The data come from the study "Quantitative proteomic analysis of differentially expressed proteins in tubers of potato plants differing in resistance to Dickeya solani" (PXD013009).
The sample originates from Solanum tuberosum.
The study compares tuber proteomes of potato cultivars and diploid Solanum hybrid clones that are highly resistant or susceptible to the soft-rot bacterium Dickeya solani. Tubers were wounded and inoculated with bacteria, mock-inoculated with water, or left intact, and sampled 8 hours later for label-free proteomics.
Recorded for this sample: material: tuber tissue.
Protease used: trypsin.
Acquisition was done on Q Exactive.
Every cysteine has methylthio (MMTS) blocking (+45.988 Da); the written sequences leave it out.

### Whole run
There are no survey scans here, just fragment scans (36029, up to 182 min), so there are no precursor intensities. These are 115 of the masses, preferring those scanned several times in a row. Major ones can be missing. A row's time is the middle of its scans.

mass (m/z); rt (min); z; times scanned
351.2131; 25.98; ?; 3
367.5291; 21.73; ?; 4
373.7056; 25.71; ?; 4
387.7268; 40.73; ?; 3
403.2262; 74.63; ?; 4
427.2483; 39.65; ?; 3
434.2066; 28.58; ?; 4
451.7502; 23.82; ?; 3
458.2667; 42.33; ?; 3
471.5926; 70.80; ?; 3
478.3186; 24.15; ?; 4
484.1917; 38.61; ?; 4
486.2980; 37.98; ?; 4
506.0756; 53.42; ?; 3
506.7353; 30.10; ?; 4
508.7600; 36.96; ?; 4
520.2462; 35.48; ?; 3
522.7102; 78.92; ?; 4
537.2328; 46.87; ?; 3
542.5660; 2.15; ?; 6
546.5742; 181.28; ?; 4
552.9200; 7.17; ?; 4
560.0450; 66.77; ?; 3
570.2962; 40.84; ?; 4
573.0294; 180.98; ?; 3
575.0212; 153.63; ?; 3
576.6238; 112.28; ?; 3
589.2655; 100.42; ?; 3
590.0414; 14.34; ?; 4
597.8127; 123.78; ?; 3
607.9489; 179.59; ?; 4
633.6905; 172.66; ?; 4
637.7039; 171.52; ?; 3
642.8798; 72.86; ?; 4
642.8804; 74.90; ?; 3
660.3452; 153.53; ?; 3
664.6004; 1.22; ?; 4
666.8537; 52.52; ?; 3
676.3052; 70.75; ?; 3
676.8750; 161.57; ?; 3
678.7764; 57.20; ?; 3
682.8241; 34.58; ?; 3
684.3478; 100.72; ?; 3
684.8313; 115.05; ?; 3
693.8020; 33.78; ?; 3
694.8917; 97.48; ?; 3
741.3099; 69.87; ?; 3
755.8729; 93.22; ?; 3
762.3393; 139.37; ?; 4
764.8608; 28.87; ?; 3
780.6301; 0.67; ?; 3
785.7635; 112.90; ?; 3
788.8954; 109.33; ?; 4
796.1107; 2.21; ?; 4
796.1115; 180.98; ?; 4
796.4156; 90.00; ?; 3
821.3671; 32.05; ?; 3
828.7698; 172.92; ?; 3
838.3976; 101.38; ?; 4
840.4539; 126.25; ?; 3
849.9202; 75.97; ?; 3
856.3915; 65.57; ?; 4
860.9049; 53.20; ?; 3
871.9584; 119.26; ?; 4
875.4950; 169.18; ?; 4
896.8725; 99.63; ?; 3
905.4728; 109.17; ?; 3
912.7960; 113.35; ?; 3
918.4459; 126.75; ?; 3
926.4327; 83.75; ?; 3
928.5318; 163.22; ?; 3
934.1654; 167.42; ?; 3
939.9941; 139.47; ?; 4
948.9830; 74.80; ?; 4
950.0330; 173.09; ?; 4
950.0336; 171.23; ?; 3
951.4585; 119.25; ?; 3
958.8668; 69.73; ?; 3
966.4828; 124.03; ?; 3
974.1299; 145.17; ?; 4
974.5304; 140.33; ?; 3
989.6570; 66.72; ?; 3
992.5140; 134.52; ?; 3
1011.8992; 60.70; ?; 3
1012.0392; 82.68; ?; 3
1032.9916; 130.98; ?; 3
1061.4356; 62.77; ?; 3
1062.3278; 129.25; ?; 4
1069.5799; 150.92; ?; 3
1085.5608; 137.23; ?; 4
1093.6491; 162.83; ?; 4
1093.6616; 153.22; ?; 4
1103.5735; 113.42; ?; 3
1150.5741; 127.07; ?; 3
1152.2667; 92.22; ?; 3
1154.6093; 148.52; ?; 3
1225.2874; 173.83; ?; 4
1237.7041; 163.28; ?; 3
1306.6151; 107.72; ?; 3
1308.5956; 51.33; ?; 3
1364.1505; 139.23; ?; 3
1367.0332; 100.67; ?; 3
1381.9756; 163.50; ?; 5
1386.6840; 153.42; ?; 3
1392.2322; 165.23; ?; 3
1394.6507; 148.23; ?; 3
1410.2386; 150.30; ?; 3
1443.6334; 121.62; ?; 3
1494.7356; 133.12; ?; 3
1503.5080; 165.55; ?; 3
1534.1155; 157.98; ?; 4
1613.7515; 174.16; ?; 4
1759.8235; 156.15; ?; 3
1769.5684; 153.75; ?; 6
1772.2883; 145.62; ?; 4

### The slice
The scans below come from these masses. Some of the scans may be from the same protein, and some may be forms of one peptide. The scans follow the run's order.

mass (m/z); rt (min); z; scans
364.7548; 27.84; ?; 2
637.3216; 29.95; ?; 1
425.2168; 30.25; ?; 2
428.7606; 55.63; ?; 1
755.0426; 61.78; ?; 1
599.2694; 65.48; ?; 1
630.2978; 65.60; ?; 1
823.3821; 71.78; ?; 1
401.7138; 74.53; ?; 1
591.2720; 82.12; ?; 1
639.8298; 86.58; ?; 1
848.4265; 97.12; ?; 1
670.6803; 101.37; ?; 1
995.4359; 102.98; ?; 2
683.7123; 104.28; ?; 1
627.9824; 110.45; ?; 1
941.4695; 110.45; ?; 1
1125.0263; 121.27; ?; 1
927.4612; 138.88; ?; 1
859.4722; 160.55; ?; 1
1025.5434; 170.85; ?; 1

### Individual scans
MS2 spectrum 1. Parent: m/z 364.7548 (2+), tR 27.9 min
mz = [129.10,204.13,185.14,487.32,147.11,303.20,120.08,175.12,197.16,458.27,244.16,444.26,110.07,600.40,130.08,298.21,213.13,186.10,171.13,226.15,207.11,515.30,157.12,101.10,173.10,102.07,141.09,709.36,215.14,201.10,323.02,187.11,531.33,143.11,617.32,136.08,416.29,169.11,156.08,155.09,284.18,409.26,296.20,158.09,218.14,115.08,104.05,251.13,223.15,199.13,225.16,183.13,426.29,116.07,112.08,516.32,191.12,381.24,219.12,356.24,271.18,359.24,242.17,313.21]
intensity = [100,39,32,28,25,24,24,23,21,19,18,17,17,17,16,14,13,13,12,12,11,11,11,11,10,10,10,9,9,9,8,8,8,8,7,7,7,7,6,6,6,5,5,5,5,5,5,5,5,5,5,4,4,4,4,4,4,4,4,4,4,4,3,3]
Proposed sequence: KIALVGK - 99%
From: Cytosol aminopeptidase domain-containing protein (KY290_011528, A0ABQ7W256)
Interpreted peaks:
* 129.10 = y1-H2O
* 130.08 = y1-NH3
* 147.11 = y1
* 204.13 = y2
* 225.16 = b2-NH3
* 244.16 = y5^2+
* 296.20 = b3-NH3
* 298.21 = internal IAL
* 303.20 = y3
* 356.24 = p-NH3^2+
* 416.29 = y4
* 487.32 = y5
* 600.40 = y6

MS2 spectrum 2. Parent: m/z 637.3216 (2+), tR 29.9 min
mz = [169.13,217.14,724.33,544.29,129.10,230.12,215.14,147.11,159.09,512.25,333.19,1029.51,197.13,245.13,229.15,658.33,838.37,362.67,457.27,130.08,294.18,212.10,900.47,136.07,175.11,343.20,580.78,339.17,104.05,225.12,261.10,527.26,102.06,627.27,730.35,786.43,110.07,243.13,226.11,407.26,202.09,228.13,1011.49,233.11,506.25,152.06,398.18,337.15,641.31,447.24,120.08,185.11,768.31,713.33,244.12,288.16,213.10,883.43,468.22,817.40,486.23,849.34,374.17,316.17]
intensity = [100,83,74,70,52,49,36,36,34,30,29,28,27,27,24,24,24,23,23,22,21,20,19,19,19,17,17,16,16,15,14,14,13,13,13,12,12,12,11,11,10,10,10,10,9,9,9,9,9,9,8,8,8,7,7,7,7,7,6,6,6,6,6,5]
Proposed sequence: LMENKNPNWK - 99%
From: Lectin (KY290_025618, A0ABQ7UW31)
Interpreted peaks:
* 104.05 = M immonium
* 147.11 = y1
* 159.09 = W immonium
* 217.14 = a2
* 245.13 = b2
* 316.17 = y2-NH3
* 333.19 = y2
* 374.17 = b3
* 398.18 = internal PNW
* 447.24 = y3
* 486.23 = internal ENKN
* 506.25 = y8-H2O^2+
* 527.26 = y4-NH3
* 544.29 = y4
* 580.78 = y9^2+
* 641.31 = y5-NH3
* 658.33 = y5
* 713.33 = b6-NH3
* 730.35 = b6
* 786.43 = y6
* 883.43 = y7-NH3
* 900.47 = y7
* 1011.49 = y8-H2O
* 1029.51 = y8

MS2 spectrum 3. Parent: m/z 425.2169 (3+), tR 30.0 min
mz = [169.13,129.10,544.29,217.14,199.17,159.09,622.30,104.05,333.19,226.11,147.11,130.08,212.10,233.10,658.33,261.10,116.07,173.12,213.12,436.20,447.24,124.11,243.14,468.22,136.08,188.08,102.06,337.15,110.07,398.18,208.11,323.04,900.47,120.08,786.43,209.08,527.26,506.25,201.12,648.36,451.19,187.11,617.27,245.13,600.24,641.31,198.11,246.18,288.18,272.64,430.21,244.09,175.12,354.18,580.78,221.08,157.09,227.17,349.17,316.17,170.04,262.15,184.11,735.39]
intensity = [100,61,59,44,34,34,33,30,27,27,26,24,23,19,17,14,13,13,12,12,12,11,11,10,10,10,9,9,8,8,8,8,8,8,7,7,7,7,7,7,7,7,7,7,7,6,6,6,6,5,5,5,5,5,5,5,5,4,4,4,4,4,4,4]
Same neutral mass as scan 2, in a different charge state and at about the same time. Recurring here: that scan's y1, y2, y3, y4, y5, y6, y7 and y9^2+.
Proposed sequence: LMENKNPNWK - 99%
From: Lectin (KY290_025618, A0ABQ7UW31)
Interpreted peaks:
* 104.05 = M immonium
* 129.10 = y1-H2O
* 147.11 = y1
* 159.09 = W immonium
* 217.14 = a2
* 245.13 = b2
* 272.64 = y4^2+
* 316.17 = y2-NH3
* 333.19 = y2
* 398.18 = internal PNW
* 430.21 = y3-NH3
* 447.24 = y3
* 506.25 = y8-H2O^2+
* 527.26 = y4-NH3
* 544.29 = y4
* 580.78 = y9^2+
* 641.31 = y5-NH3
* 658.33 = y5
* 786.43 = y6
* 900.47 = y7

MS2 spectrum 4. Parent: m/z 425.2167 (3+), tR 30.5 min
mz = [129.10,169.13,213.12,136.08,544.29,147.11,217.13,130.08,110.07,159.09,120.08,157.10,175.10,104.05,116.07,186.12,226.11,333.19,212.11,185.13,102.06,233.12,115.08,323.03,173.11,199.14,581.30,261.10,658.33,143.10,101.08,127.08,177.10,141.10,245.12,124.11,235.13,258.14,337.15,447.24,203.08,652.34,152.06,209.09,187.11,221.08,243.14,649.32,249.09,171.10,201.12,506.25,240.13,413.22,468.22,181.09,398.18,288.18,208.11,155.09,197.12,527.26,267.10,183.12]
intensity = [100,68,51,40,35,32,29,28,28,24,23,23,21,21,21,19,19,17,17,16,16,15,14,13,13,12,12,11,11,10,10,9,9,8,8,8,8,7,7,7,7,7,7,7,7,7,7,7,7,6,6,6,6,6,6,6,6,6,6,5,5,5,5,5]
The same neutral mass as scan 2, at another charge. The peaks in common include that scan's y1, y2, y3, y4 and y5.
Proposed sequence: LMENKNPNWK - 99%
From: Lectin (KY290_025618, A0ABQ7UW31)
Interpreted peaks:
* 104.05 = M immonium
* 129.10 = y1-H2O
* 147.11 = y1
* 159.09 = W immonium
* 217.13 = a2
* 333.19 = y2
* 447.24 = y3
* 506.25 = y8-H2O^2+
* 527.26 = y4-NH3
* 544.29 = y4
* 658.33 = y5

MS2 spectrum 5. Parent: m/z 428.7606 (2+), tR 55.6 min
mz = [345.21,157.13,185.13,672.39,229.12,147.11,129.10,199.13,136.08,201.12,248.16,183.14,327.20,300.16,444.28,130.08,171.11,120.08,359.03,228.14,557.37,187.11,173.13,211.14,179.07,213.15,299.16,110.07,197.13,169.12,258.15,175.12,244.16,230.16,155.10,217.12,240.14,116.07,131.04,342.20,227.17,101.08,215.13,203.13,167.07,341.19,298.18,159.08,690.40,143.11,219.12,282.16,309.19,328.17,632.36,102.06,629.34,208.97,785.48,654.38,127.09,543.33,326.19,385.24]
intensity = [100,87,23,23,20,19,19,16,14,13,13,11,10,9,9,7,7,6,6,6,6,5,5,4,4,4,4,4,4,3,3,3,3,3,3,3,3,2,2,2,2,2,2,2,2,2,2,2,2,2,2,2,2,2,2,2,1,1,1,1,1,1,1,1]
Proposed sequence: ALDLVPTK - 99%
From: fructose-bisphosphatase (KY290_010109, A0ABQ7VWV2)
Interpreted peaks:
* 147.11 = y1
* 157.13 = a2
* 185.13 = b2
* 197.13 = internal VP
* 201.12 = internal LD-CO
* 229.12 = internal LD
* 248.16 = y2
* 298.18 = internal VPT
* 300.16 = b3
* 327.20 = y3-H2O
* 342.20 = internal LDL
* 345.21 = y3
* 444.28 = y4
* 557.37 = y5
* 654.38 = y6-H2O
* 672.39 = y6
* 785.48 = y7

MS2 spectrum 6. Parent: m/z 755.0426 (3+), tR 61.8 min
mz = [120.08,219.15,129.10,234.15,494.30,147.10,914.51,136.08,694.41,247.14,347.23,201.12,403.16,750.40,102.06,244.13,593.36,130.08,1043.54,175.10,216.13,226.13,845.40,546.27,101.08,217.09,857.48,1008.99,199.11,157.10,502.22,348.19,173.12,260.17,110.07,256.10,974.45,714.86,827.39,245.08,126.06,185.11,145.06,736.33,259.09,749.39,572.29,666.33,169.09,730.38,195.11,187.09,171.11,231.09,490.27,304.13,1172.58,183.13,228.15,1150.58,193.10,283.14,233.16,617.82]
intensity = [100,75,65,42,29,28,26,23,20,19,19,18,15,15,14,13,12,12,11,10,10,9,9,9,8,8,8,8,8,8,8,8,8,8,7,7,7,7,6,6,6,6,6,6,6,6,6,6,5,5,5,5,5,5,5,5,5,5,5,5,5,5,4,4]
Proposed sequence: FVKDKAEGTDEEGYTVFISK - 99%
From: Lectin (KY290_025618, A0ABQ7UW31)
Interpreted peaks:
* 120.08 = F immonium
* 129.10 = y1-H2O
* 136.08 = Y immonium
* 219.15 = a2
* 234.15 = y2
* 244.13 = internal KD
* 245.08 = internal DE
* 247.14 = b2
* 259.09 = internal EE
* 347.23 = y3
* 348.19 = internal TVF
* 490.27 = b4
* 494.30 = y4
* 546.27 = b10^2+
* 593.36 = y5
* 694.41 = y6
* 857.48 = y7
* 914.51 = y8
* 1008.99 = y18^2+
* 1043.54 = y9
* 1172.58 = y10

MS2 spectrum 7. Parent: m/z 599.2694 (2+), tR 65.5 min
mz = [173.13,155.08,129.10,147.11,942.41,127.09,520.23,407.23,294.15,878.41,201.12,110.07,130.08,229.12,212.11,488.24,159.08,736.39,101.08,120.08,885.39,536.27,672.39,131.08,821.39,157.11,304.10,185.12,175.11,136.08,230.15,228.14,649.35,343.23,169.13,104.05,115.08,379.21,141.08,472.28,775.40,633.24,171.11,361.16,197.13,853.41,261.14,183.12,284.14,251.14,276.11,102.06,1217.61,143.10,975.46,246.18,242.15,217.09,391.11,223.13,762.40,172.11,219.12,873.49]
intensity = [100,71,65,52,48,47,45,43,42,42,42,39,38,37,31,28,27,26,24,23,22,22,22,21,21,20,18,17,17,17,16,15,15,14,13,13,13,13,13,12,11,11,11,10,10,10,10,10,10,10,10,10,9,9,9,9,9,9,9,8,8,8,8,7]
Proposed sequence: TGPGCSIELM(ox)K - 99%
From: Cytosol aminopeptidase domain-containing protein (KY290_011528, A0ABQ7W256)
Interpreted peaks:
* 104.05 = M immonium
* 129.10 = y1-H2O
* 130.08 = y1-NH3
* 131.08 = a2
* 147.11 = y1
* 159.08 = b2
* 228.14 = a3
* 294.15 = y2
* 391.11 = internal PGCS
* 407.23 = y3
* 472.28 = y4-CH4SO
* 488.24 = y9-CH4SO^2+
* 520.23 = y9^2+
* 536.27 = y4
* 633.24 = internal PGCSIE
* 672.39 = y6-CH4SO
* 736.39 = y6
* 821.39 = y7-CH4SO
* 878.41 = y8-CH4SO
* 885.39 = y7
* 942.41 = y8
* 975.46 = y9-CH4SO

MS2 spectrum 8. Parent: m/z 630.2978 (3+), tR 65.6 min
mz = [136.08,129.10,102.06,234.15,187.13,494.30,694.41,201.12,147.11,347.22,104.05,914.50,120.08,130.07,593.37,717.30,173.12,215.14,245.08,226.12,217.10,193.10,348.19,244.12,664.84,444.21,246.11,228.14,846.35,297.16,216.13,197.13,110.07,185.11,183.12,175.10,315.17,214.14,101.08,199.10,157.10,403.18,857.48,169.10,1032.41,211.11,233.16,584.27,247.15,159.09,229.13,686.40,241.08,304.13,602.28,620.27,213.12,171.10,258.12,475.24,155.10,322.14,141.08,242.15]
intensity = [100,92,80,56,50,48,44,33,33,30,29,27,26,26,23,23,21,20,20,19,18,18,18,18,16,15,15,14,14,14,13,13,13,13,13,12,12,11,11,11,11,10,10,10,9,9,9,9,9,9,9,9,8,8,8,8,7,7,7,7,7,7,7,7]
Compared with scan 6, the neutral mass is about 374.23 Da lighter. The peaks in common include that scan's y2, y4, y5, y6, y7 and y8.
Proposed sequence: DKAEGTDEEGYTVFISK - 99%
From: Lectin (KY290_025618, A0ABQ7UW31)
Interpreted peaks:
* 102.06 = E immonium
* 120.08 = F immonium
* 129.10 = y1-H2O
* 136.08 = Y immonium
* 147.11 = y1
* 226.12 = b2-H2O
* 234.15 = y2
* 297.16 = b3-H2O
* 315.17 = b3
* 322.14 = internal GYT
* 348.19 = internal TVF
* 444.21 = b4
* 494.30 = y4
* 584.27 = b6-H2O
* 593.37 = y5
* 602.28 = b6
* 694.41 = y6
* 717.30 = b7
* 846.35 = b8
* 857.48 = y7
* 914.50 = y8
* 1032.41 = b10

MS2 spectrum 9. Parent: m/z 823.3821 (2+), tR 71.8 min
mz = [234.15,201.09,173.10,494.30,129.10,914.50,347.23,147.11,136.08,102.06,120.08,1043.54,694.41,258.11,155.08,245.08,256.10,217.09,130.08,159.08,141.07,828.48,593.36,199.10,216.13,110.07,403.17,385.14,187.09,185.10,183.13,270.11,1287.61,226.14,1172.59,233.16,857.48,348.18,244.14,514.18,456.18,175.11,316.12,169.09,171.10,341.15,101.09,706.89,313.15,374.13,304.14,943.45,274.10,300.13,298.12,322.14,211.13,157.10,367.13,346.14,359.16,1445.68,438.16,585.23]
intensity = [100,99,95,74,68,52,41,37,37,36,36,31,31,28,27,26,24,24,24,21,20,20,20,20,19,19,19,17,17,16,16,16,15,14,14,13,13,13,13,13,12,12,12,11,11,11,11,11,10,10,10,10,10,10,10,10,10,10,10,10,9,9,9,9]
Against scan 8, the neutral mass is about 243.12 Da lighter. The peaks in common include that scan's y1, y2, y4, y5, y6, y7 and y8. Shifted by that mass: that scan's b6 to 359.16 (b4 here).
Proposed sequence: AEGTDEEGYTVFISK - 99%
From: Lectin (KY290_025618, A0ABQ7UW31)
Interpreted peaks:
* 102.06 = E immonium
* 120.08 = F immonium
* 129.10 = y1-H2O
* 136.08 = Y immonium
* 147.11 = y1
* 216.13 = y2-H2O
* 234.15 = y2
* 256.10 = internal GTD-H2O
* 258.11 = b3
* 274.10 = internal GTD
* 322.14 = internal GYT
* 341.15 = b4-H2O
* 347.23 = y3
* 359.16 = b4
* 456.18 = b5-H2O
* 494.30 = y4
* 593.36 = y5
* 694.41 = y6
* 857.48 = y7
* 914.50 = y8
* 1043.54 = y9
* 1172.59 = y10
* 1287.61 = y11
* 1445.68 = y13

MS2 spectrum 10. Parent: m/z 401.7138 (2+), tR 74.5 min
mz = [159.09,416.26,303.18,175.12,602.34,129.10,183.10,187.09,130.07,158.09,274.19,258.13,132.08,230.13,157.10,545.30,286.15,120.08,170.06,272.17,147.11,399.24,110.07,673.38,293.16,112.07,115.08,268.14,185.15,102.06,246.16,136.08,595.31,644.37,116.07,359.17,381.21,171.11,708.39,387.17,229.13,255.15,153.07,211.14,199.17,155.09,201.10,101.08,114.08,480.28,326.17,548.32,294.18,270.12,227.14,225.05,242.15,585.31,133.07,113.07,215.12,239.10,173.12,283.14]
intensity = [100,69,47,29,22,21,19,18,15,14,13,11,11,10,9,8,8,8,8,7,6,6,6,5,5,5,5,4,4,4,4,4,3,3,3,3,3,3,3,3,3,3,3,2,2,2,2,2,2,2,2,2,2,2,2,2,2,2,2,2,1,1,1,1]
Proposed sequence: (ac)-SAWLGAR - 99%
From: Lectin (KY290_025618, A0ABQ7UW31)
Interpreted peaks:
* 102.06 = a1
* 159.09 = W immonium
* 171.11 = internal LG
* 175.12 = y1
* 229.13 = y2-NH3
* 230.13 = internal AW-CO
* 242.15 = internal LGA
* 246.16 = y2
* 258.13 = internal AW
* 286.15 = y3-NH3
* 293.16 = y5-NH3^2+
* 303.18 = y3
* 359.17 = a3
* 387.17 = b3
* 399.24 = y4-NH3
* 416.26 = y4
* 585.31 = y5-NH3
* 602.34 = y5
* 673.38 = y6

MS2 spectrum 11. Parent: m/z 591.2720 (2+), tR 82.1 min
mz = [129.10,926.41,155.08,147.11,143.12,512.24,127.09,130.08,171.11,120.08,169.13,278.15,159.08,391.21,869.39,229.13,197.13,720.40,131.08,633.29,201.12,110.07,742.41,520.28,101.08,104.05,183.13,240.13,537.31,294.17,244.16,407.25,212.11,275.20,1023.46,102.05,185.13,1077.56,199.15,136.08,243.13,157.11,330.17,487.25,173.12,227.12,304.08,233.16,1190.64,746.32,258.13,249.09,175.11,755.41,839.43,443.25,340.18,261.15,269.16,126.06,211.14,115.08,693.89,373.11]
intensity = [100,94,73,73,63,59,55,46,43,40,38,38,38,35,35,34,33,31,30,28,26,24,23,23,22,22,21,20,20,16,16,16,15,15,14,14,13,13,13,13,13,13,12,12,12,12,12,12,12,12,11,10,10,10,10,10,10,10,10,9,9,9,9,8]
Against scan 7, this peptide measures about 15.99 Da lighter. Shared peaks include scan 7's y1. Shifted by that mass: scan 7's y2 to 278.15, y4 to 520.28, y6 to 720.40, y7 to 869.39, y8 to 926.41.
Proposed sequence: TGPGCSIELMK - 99%
From: Cytosol aminopeptidase domain-containing protein (KY290_011528, A0ABQ7W256)
Interpreted peaks:
* 102.05 = E immonium
* 104.05 = M immonium
* 129.10 = y1-H2O
* 130.08 = y1-NH3
* 131.08 = a2
* 147.11 = y1
* 278.15 = y2
* 304.08 = internal PGC
* 443.25 = internal SIEL
* 512.24 = y9^2+
* 520.28 = y4
* 720.40 = y6
* 869.39 = y7
* 926.41 = y8
* 1023.46 = y9

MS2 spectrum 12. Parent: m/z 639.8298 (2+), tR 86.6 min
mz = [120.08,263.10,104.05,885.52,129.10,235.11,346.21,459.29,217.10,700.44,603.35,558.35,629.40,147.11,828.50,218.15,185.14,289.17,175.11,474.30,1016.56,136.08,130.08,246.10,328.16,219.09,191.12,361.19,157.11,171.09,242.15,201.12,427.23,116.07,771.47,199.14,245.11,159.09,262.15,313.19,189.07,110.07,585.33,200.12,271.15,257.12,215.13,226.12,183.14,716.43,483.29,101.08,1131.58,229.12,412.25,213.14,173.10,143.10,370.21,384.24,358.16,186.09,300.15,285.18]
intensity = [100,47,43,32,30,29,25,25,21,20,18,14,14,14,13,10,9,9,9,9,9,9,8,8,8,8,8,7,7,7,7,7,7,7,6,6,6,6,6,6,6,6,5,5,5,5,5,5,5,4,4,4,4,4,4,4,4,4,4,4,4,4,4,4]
Proposed sequence: FDMGGAAAVLGAAK - 99%
From: Cytosol aminopeptidase domain-containing protein (KY290_011528, A0ABQ7W256)
Interpreted peaks:
* 104.05 = M immonium
* 120.08 = F immonium
* 235.11 = a2
* 242.15 = internal AAV
* 257.12 = internal GGAA
* 263.10 = b2
* 346.21 = y4
* 459.29 = y5
* 629.40 = y7
* 700.44 = y8
* 771.47 = y9
* 828.50 = y10
* 885.52 = y11
* 1016.56 = y12
* 1131.58 = y13

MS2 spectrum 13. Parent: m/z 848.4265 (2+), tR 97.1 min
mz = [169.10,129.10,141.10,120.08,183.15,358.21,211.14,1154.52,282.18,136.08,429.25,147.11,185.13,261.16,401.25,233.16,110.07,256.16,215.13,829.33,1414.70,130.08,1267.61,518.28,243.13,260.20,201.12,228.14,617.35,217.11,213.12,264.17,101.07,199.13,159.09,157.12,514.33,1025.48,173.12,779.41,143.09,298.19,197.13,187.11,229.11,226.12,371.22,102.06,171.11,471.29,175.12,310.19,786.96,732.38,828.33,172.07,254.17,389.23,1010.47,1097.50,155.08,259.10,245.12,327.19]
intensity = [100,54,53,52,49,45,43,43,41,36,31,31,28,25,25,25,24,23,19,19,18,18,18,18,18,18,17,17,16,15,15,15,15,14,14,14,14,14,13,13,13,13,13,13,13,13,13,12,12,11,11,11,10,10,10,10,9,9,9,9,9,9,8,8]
Proposed sequence: APIFLGSYDDVEEIK - 99%
From: fructose-bisphosphatase (KY290_010109, A0ABQ7VWV2)
Interpreted peaks:
* 120.08 = F immonium
* 136.08 = Y immonium
* 141.10 = a2
* 147.11 = y1
* 260.20 = y2
* 264.17 = b3-H2O
* 282.18 = b3
* 371.22 = y3-H2O
* 401.25 = a4
* 429.25 = b4
* 518.28 = y4
* 617.35 = y5
* 732.38 = y6
* 1010.47 = y8
* 1097.50 = y9
* 1154.52 = y10
* 1267.61 = y11
* 1414.70 = y12

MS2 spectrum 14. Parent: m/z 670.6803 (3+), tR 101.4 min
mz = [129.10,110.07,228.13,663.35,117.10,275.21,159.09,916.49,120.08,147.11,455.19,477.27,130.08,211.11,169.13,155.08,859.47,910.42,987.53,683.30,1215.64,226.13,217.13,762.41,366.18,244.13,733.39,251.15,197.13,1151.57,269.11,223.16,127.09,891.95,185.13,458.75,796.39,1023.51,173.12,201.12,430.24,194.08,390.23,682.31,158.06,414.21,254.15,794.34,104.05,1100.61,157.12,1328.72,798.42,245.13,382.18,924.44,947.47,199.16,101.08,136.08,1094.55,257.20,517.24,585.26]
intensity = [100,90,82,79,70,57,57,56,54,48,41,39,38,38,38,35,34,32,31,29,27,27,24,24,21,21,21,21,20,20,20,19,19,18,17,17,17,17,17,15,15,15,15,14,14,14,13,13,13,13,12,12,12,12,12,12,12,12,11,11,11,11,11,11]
Proposed sequence: VQWMHIDLAGPVWSDKK - 99%
From: Cytosol aminopeptidase domain-containing protein (KY290_011528, A0ABQ7W256)
Interpreted peaks:
* 104.05 = M immonium
* 110.07 = H immonium
* 127.09 = internal GP-CO
* 129.10 = y1-H2O
* 147.11 = y1
* 155.08 = internal GP
* 159.09 = W immonium
* 169.13 = internal PV-CO
* 197.13 = internal PV
* 211.11 = b2-NH3
* 223.16 = internal HI-CO
* 228.13 = b2
* 251.15 = internal HI
* 254.15 = internal GPV
* 257.20 = y2-H2O
* 269.11 = internal MH
* 275.21 = y2
* 366.18 = internal HID
* 414.21 = b3
* 430.24 = y7^2+
* 455.19 = internal WMH
* 458.75 = y8^2+
* 477.27 = y4
* 517.24 = internal WSDK
* 585.26 = internal PVWSD
* 663.35 = y5
* 682.31 = b5
* 733.39 = y13^2+
* 762.41 = y6
* 859.47 = y7
* 891.95 = y15^2+
* 910.42 = b7
* 916.49 = y8
* 947.47 = y16-NH3^2+
* 987.53 = y9
* 1023.51 = b8
* 1094.55 = b9
* 1100.61 = y10
* 1151.57 = b10
* 1215.64 = y11
* 1328.72 = y12

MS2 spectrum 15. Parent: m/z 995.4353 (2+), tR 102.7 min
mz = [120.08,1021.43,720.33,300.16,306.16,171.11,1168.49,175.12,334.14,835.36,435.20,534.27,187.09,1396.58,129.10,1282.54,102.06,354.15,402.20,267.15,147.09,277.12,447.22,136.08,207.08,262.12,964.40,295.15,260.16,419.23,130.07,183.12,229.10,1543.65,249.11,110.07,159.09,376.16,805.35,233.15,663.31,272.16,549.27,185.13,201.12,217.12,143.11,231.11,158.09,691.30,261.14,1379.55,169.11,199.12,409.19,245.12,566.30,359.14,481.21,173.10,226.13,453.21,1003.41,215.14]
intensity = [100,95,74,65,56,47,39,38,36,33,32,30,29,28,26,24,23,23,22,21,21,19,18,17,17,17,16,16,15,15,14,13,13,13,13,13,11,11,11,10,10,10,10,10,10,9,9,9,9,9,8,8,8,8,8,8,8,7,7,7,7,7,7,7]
Proposed sequence: LGEFFNNFGEDGEVEMR - 99%
From: Lectin (KY290_025618, A0ABQ7UW31)
Interpreted peaks:
* 102.06 = E immonium
* 120.08 = F immonium
* 158.09 = y1-NH3
* 171.11 = b2
* 175.12 = y1
* 272.16 = a3
* 277.12 = internal EF
* 295.15 = internal FF
* 300.16 = b3
* 306.16 = y2
* 334.14 = internal GEF
* 376.16 = internal FNN
* 409.19 = internal FFN
* 419.23 = a4
* 435.20 = y3
* 447.22 = b4
* 481.21 = internal GEFF
* 534.27 = y4
* 663.31 = y5
* 720.33 = y6
* 805.35 = b7-NH3
* 835.36 = y7
* 964.40 = y8
* 1003.41 = y9-H2O
* 1021.43 = y9
* 1168.49 = y10
* 1282.54 = y11
* 1379.55 = y12-NH3
* 1396.58 = y12
* 1543.65 = y13

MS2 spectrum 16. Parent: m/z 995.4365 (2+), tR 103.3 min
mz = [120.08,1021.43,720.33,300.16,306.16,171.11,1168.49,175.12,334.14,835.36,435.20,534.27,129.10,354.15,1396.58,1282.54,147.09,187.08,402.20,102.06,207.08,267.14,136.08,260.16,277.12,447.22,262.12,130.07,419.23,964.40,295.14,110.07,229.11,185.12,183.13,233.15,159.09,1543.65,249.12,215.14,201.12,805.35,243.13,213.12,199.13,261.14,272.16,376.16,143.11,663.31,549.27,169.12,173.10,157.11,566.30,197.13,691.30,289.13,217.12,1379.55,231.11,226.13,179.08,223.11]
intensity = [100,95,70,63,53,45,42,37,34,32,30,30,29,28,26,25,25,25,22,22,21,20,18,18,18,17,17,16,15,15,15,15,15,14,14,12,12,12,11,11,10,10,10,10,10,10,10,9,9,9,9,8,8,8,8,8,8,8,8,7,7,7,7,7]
The same precursor as scan 15. The peaks in common include scan 15's y6, y7, y8, y9, y10, y11, y12 and y13.
Proposed sequence: LGEFFNNFGEDGEVEMR - 99%
From: Lectin (KY290_025618, A0ABQ7UW31)
Interpreted peaks:
* 102.06 = E immonium
* 120.08 = F immonium
* 157.11 = y1-H2O
* 171.11 = b2
* 175.12 = y1
* 272.16 = a3
* 277.12 = internal EF
* 295.14 = internal FF
* 300.16 = b3
* 306.16 = y2
* 334.14 = internal GEF
* 376.16 = internal FNN
* 419.23 = a4
* 435.20 = y3
* 447.22 = b4
* 534.27 = y4
* 663.31 = y5
* 720.33 = y6
* 805.35 = b7-NH3
* 835.36 = y7
* 964.40 = y8
* 1021.43 = y9
* 1168.49 = y10
* 1282.54 = y11
* 1379.55 = y12-NH3
* 1396.58 = y12
* 1543.65 = y13

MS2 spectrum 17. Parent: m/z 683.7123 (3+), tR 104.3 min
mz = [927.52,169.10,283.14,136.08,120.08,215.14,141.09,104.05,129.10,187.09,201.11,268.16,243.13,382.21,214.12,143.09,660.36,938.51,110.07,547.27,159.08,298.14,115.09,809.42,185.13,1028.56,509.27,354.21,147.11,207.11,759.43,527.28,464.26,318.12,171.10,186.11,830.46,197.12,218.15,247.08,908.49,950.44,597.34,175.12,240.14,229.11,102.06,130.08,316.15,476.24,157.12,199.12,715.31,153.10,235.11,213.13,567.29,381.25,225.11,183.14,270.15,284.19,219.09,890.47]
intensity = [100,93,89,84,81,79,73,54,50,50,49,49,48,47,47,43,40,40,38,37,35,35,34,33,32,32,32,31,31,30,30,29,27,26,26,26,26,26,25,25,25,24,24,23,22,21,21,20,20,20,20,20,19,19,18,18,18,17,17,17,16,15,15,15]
Proposed sequence: ELVNAPANVLTPAVLAEEAK - 99%
From: Cytosol aminopeptidase domain-containing protein (KY290_011528, A0ABQ7W256)
Interpreted peaks:
* 102.06 = a1
* 147.11 = y1
* 215.14 = a2
* 243.13 = b2
* 268.16 = internal PAV
* 270.15 = internal TPA
* 283.14 = internal NAP
* 381.25 = internal PAVL
* 464.26 = y9^2+
* 476.24 = y4
* 509.27 = b5-H2O
* 527.28 = b5
* 547.27 = y5
* 660.36 = y6
* 759.43 = y7
* 809.42 = b8
* 830.46 = y8
* 890.47 = b9-H2O
* 908.49 = b9
* 927.52 = y9
* 1028.56 = y10

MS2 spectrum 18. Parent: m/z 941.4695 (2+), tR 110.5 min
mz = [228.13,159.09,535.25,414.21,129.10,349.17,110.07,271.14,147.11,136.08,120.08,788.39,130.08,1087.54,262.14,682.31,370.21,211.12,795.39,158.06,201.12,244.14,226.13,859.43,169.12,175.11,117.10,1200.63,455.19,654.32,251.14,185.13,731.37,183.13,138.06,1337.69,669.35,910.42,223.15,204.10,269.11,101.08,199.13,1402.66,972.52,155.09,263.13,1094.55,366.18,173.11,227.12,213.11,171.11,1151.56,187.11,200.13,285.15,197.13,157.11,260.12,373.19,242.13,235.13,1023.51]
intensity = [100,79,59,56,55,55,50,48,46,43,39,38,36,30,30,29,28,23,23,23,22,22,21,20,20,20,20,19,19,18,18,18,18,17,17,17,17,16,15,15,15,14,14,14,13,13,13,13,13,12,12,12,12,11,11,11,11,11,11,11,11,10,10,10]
Relative to scan 14, the neutral mass is about 128.09 Da lighter. Recurring here: that scan's b2, b3, b5, b7, b8, b9, b10 and y1. Moved by the same mass: that scan's y4 to 349.17 (y3 here), y5 to 535.25 (y4 here), y7 to 731.37 (y6 here), y8 to 788.39 (y7 here), y9 to 859.43 (y8 here).
Proposed sequence: VQWMHIDLAGPVWSDK - 99%
From: Cytosol aminopeptidase domain-containing protein (KY290_011528, A0ABQ7W256)
Interpreted peaks:
* 110.07 = H immonium
* 147.11 = y1
* 159.09 = W immonium
* 197.13 = internal PV
* 228.13 = b2
* 262.14 = y2
* 349.17 = y3
* 414.21 = b3
* 455.19 = internal WMH
* 535.25 = y4
* 654.32 = a5
* 669.35 = y12^2+
* 682.31 = b5
* 731.37 = y6
* 788.39 = y7
* 859.43 = y8
* 910.42 = b7
* 972.52 = y9
* 1023.51 = b8
* 1087.54 = y10
* 1094.55 = b9
* 1151.56 = b10
* 1200.63 = y11
* 1337.69 = y12

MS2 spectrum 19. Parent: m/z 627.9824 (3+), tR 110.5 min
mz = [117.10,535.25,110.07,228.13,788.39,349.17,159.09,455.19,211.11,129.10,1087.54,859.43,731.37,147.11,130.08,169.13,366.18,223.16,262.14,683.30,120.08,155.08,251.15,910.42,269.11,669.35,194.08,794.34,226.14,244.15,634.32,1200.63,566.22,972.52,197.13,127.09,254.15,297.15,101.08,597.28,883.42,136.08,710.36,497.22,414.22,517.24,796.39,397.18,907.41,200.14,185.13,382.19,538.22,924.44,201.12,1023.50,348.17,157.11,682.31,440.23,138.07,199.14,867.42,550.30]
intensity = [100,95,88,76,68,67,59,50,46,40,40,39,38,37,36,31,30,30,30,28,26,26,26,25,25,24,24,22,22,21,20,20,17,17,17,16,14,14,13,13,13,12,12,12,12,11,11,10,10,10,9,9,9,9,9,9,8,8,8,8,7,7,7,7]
The same neutral mass as scan 18, in a different charge state and at about the same time. The peaks in common include scan 18's y4, y6, y7, y8, y9, y10, y11 and y12^2+.
Proposed sequence: VQWMHIDLAGPVWSDK - 99%
From: Cytosol aminopeptidase domain-containing protein (KY290_011528, A0ABQ7W256)
Interpreted peaks:
* 110.07 = H immonium
* 127.09 = internal GP-CO
* 147.11 = y1
* 155.08 = internal GP
* 159.09 = W immonium
* 197.13 = internal PV
* 200.14 = a2
* 211.11 = b2-NH3
* 223.16 = internal HI-CO
* 228.13 = b2
* 251.15 = internal HI
* 254.15 = internal GPV
* 262.14 = y2
* 349.17 = y3
* 382.19 = internal MHI
* 414.22 = b3
* 440.23 = internal GPVW
* 455.19 = internal WMH
* 497.22 = internal MHID
* 517.24 = y4-H2O
* 535.25 = y4
* 634.32 = y5
* 669.35 = y12^2+
* 682.31 = b5
* 731.37 = y6
* 788.39 = y7
* 859.43 = y8
* 883.42 = y15-NH3^2+
* 910.42 = b7
* 972.52 = y9
* 1023.50 = b8
* 1087.54 = y10
* 1200.63 = y11

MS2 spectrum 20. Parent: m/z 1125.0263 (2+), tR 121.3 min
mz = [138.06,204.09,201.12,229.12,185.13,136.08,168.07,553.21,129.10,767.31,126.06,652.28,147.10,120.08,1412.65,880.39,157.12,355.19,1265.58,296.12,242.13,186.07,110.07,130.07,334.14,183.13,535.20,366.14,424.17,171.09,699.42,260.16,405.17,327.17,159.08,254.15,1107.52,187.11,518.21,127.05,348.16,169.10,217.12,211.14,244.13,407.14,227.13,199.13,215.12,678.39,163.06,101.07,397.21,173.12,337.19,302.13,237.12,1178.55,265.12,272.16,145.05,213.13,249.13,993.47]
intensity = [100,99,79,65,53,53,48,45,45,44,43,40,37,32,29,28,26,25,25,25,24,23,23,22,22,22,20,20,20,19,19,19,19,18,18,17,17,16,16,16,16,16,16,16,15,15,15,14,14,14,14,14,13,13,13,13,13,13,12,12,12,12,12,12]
Proposed sequence: IASTYSDVFSANILDVEQCK - 99%
From: Cytosol aminopeptidase domain-containing protein (KY290_011528, A0ABQ7W256)
Interpreted peaks:
* 120.08 = F immonium
* 136.08 = Y immonium
* 185.13 = b2
* 254.15 = b3-H2O
* 407.14 = y3-NH3
* 535.20 = y4-H2O
* 553.21 = y4
* 652.28 = y5
* 767.31 = y6
* 880.39 = y7
* 993.47 = y8
* 1107.52 = y9
* 1178.55 = y10
* 1265.58 = y11
* 1412.65 = y12

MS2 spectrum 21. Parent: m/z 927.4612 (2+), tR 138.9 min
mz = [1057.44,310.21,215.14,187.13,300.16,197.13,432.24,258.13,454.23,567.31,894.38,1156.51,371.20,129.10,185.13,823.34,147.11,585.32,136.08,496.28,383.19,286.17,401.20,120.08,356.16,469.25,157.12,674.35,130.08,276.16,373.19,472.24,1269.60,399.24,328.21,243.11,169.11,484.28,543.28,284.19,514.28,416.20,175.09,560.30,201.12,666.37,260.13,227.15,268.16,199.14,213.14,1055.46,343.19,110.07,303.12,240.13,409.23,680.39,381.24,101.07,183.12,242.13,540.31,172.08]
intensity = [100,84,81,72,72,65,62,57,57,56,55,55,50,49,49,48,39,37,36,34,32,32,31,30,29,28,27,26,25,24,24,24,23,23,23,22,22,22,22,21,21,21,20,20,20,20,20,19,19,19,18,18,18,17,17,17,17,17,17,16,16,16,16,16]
Proposed sequence: LTLADALVYACNQGVEK - 99%
From: Cytosol aminopeptidase domain-containing protein (KY290_011528, A0ABQ7W256)
Interpreted peaks:
* 136.08 = Y immonium
* 197.13 = b2-H2O
* 215.14 = b2
* 276.16 = y2
* 300.16 = internal LAD
* 310.21 = b3-H2O
* 381.24 = b4-H2O
* 401.20 = internal TLAD
* 432.24 = y4
* 496.28 = b5-H2O
* 543.28 = y5-NH3
* 560.30 = y5
* 567.31 = b6-H2O
* 585.32 = b6
* 674.35 = y6
* 680.39 = b7-H2O
* 823.34 = y7
* 894.38 = y8
* 1057.44 = y9
* 1156.51 = y10
* 1269.60 = y11

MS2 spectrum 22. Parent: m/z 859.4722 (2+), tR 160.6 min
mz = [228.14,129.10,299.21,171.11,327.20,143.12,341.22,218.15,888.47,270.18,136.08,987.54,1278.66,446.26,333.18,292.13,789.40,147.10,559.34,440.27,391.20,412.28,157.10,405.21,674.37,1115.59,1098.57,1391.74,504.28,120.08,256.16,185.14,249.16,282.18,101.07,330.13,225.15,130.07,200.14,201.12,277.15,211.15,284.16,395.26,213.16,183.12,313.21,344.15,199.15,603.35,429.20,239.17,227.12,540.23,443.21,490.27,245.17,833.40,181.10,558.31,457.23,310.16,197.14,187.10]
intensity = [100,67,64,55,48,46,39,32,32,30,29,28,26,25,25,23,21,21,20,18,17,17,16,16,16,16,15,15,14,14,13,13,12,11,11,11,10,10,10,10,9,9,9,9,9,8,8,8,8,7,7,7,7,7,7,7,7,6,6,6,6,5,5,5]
Proposed sequence: AVGVLYQVVDDILDAK - 99%
From: Geranyl geranyl pyrophosphate synthase (LOC102598437, M0ZS71)
Interpreted peaks:
* 129.10 = y1-H2O
* 136.08 = Y immonium
* 143.12 = a2
* 171.11 = b2
* 199.15 = internal VV
* 218.15 = y2
* 228.14 = b3
* 249.16 = internal LY-CO
* 256.16 = internal VGV
* 270.18 = internal GVL
* 277.15 = internal LY
* 292.13 = internal YQ
* 299.21 = a4
* 327.20 = b4
* 333.18 = y3
* 344.15 = internal DDI
* 391.20 = internal YQV
* 405.21 = internal LYQ
* 429.20 = internal VVDD
* 443.21 = internal VDDI
* 446.26 = y4
* 457.23 = internal DDIL
* 490.27 = internal YQVV
* 504.28 = internal VLYQ
* 559.34 = y5
* 603.35 = b6
* 674.37 = y6
* 789.40 = y7
* 888.47 = y8
* 987.54 = y9
* 1098.57 = y10-NH3
* 1115.59 = y10
* 1278.66 = y11
* 1391.74 = y12

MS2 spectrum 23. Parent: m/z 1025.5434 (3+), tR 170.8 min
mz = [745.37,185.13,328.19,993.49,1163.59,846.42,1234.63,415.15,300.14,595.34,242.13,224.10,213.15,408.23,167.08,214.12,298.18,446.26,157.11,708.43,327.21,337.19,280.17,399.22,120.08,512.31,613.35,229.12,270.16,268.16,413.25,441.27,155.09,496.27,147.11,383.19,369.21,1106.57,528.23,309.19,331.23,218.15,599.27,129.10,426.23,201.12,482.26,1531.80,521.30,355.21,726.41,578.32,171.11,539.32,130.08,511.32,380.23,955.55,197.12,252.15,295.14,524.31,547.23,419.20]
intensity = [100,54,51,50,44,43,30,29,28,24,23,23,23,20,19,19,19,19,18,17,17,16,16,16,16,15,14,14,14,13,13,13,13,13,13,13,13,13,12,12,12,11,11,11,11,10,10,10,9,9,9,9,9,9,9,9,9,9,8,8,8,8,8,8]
Proposed sequence: IVDLATLTGACVVALGPSIAGIFTPSDDLAK - 99%
From: Cytosol aminopeptidase domain-containing protein (KY290_011528, A0ABQ7W256)
Interpreted peaks:
* 120.08 = F immonium
* 147.11 = y1
* 171.11 = internal VA
* 201.12 = y2-NH3
* 218.15 = y2
* 280.17 = internal PSI-H2O
* 298.18 = internal PSI
* 328.19 = b3
* 331.23 = y3
* 399.22 = internal VDLA
* 415.15 = internal PSDD
* 426.23 = internal PSIAG
* 441.27 = b4
* 446.26 = y4
* 512.31 = b5
* 528.23 = internal PSDDL
* 539.32 = internal PSIAGI
* 595.34 = b6-H2O
* 599.27 = internal PSDDLA
* 613.35 = b6
* 708.43 = b7-H2O
* 745.37 = y7
* 846.42 = y8
* 955.55 = b10
* 993.49 = y9
* 1106.57 = y10
* 1163.59 = y11
* 1234.63 = y12
* 1531.80 = y15

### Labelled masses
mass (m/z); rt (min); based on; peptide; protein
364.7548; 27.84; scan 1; KIALVGK; Cytosol aminopeptidase domain-containing protein (A0ABQ7W256)
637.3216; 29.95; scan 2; LMENKNPNWK; Lectin (A0ABQ7UW31)
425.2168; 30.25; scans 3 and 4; LMENKNPNWK; Lectin (A0ABQ7UW31)
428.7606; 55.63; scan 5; ALDLVPTK; fructose-bisphosphatase (A0ABQ7VWV2)
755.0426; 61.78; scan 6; FVKDKAEGTDEEGYTVFISK; Lectin (A0ABQ7UW31)
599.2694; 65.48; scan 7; TGPGCSIELM(ox)K; Cytosol aminopeptidase domain-containing protein (A0ABQ7W256)
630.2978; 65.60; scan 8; DKAEGTDEEGYTVFISK; Lectin (A0ABQ7UW31)
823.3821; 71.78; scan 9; AEGTDEEGYTVFISK; Lectin (A0ABQ7UW31)
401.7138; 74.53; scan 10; (ac)-SAWLGAR; Lectin (A0ABQ7UW31)
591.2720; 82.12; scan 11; TGPGCSIELMK; Cytosol aminopeptidase domain-containing protein (A0ABQ7W256)
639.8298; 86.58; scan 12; FDMGGAAAVLGAAK; Cytosol aminopeptidase domain-containing protein (A0ABQ7W256)
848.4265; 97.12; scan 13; APIFLGSYDDVEEIK; fructose-bisphosphatase (A0ABQ7VWV2)
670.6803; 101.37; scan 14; VQWMHIDLAGPVWSDKK; Cytosol aminopeptidase domain-containing protein (A0ABQ7W256)
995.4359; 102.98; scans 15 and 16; LGEFFNNFGEDGEVEMR; Lectin (A0ABQ7UW31)
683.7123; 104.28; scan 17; ELVNAPANVLTPAVLAEEAK; Cytosol aminopeptidase domain-containing protein (A0ABQ7W256)
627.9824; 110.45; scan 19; VQWMHIDLAGPVWSDK; Cytosol aminopeptidase domain-containing protein (A0ABQ7W256)
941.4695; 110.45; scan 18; VQWMHIDLAGPVWSDK; Cytosol aminopeptidase domain-containing protein (A0ABQ7W256)
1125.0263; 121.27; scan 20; IASTYSDVFSANILDVEQCK; Cytosol aminopeptidase domain-containing protein (A0ABQ7W256)
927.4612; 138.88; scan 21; LTLADALVYACNQGVEK; Cytosol aminopeptidase domain-containing protein (A0ABQ7W256)
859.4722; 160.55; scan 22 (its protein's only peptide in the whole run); AVGVLYQVVDDILDAK; Geranyl geranyl pyrophosphate synthase (M0ZS71) (rests on one peptide)
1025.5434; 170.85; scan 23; IVDLATLTGACVVALGPSIAGIFTPSDDLAK; Cytosol aminopeptidase domain-containing protein (A0ABQ7W256)

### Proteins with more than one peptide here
- Scans 1, 7, 11, 12, 14, 17, 18, 19, 20, 21 and 23: 9 peptides of Cytosol aminopeptidase domain-containing protein (KY290_011528, A0ABQ7W256). These scans cover residues 214-233, 235-254, 289-295, 308-332, 385-432 and 490-506 of its 527 residues.
- Scans 2, 3, 4, 6, 8, 9, 10, 15 and 16: 6 peptides of Lectin (KY290_025618, A0ABQ7UW31). These scans cover residues 2-8, 83-102 and 126-152 of its 319 residues.
- Scans 5 and 13: 2 peptides of fructose-bisphosphatase (KY290_010109, A0ABQ7VWV2). These scans cover residues 305-312 and 317-331 of its 340 residues.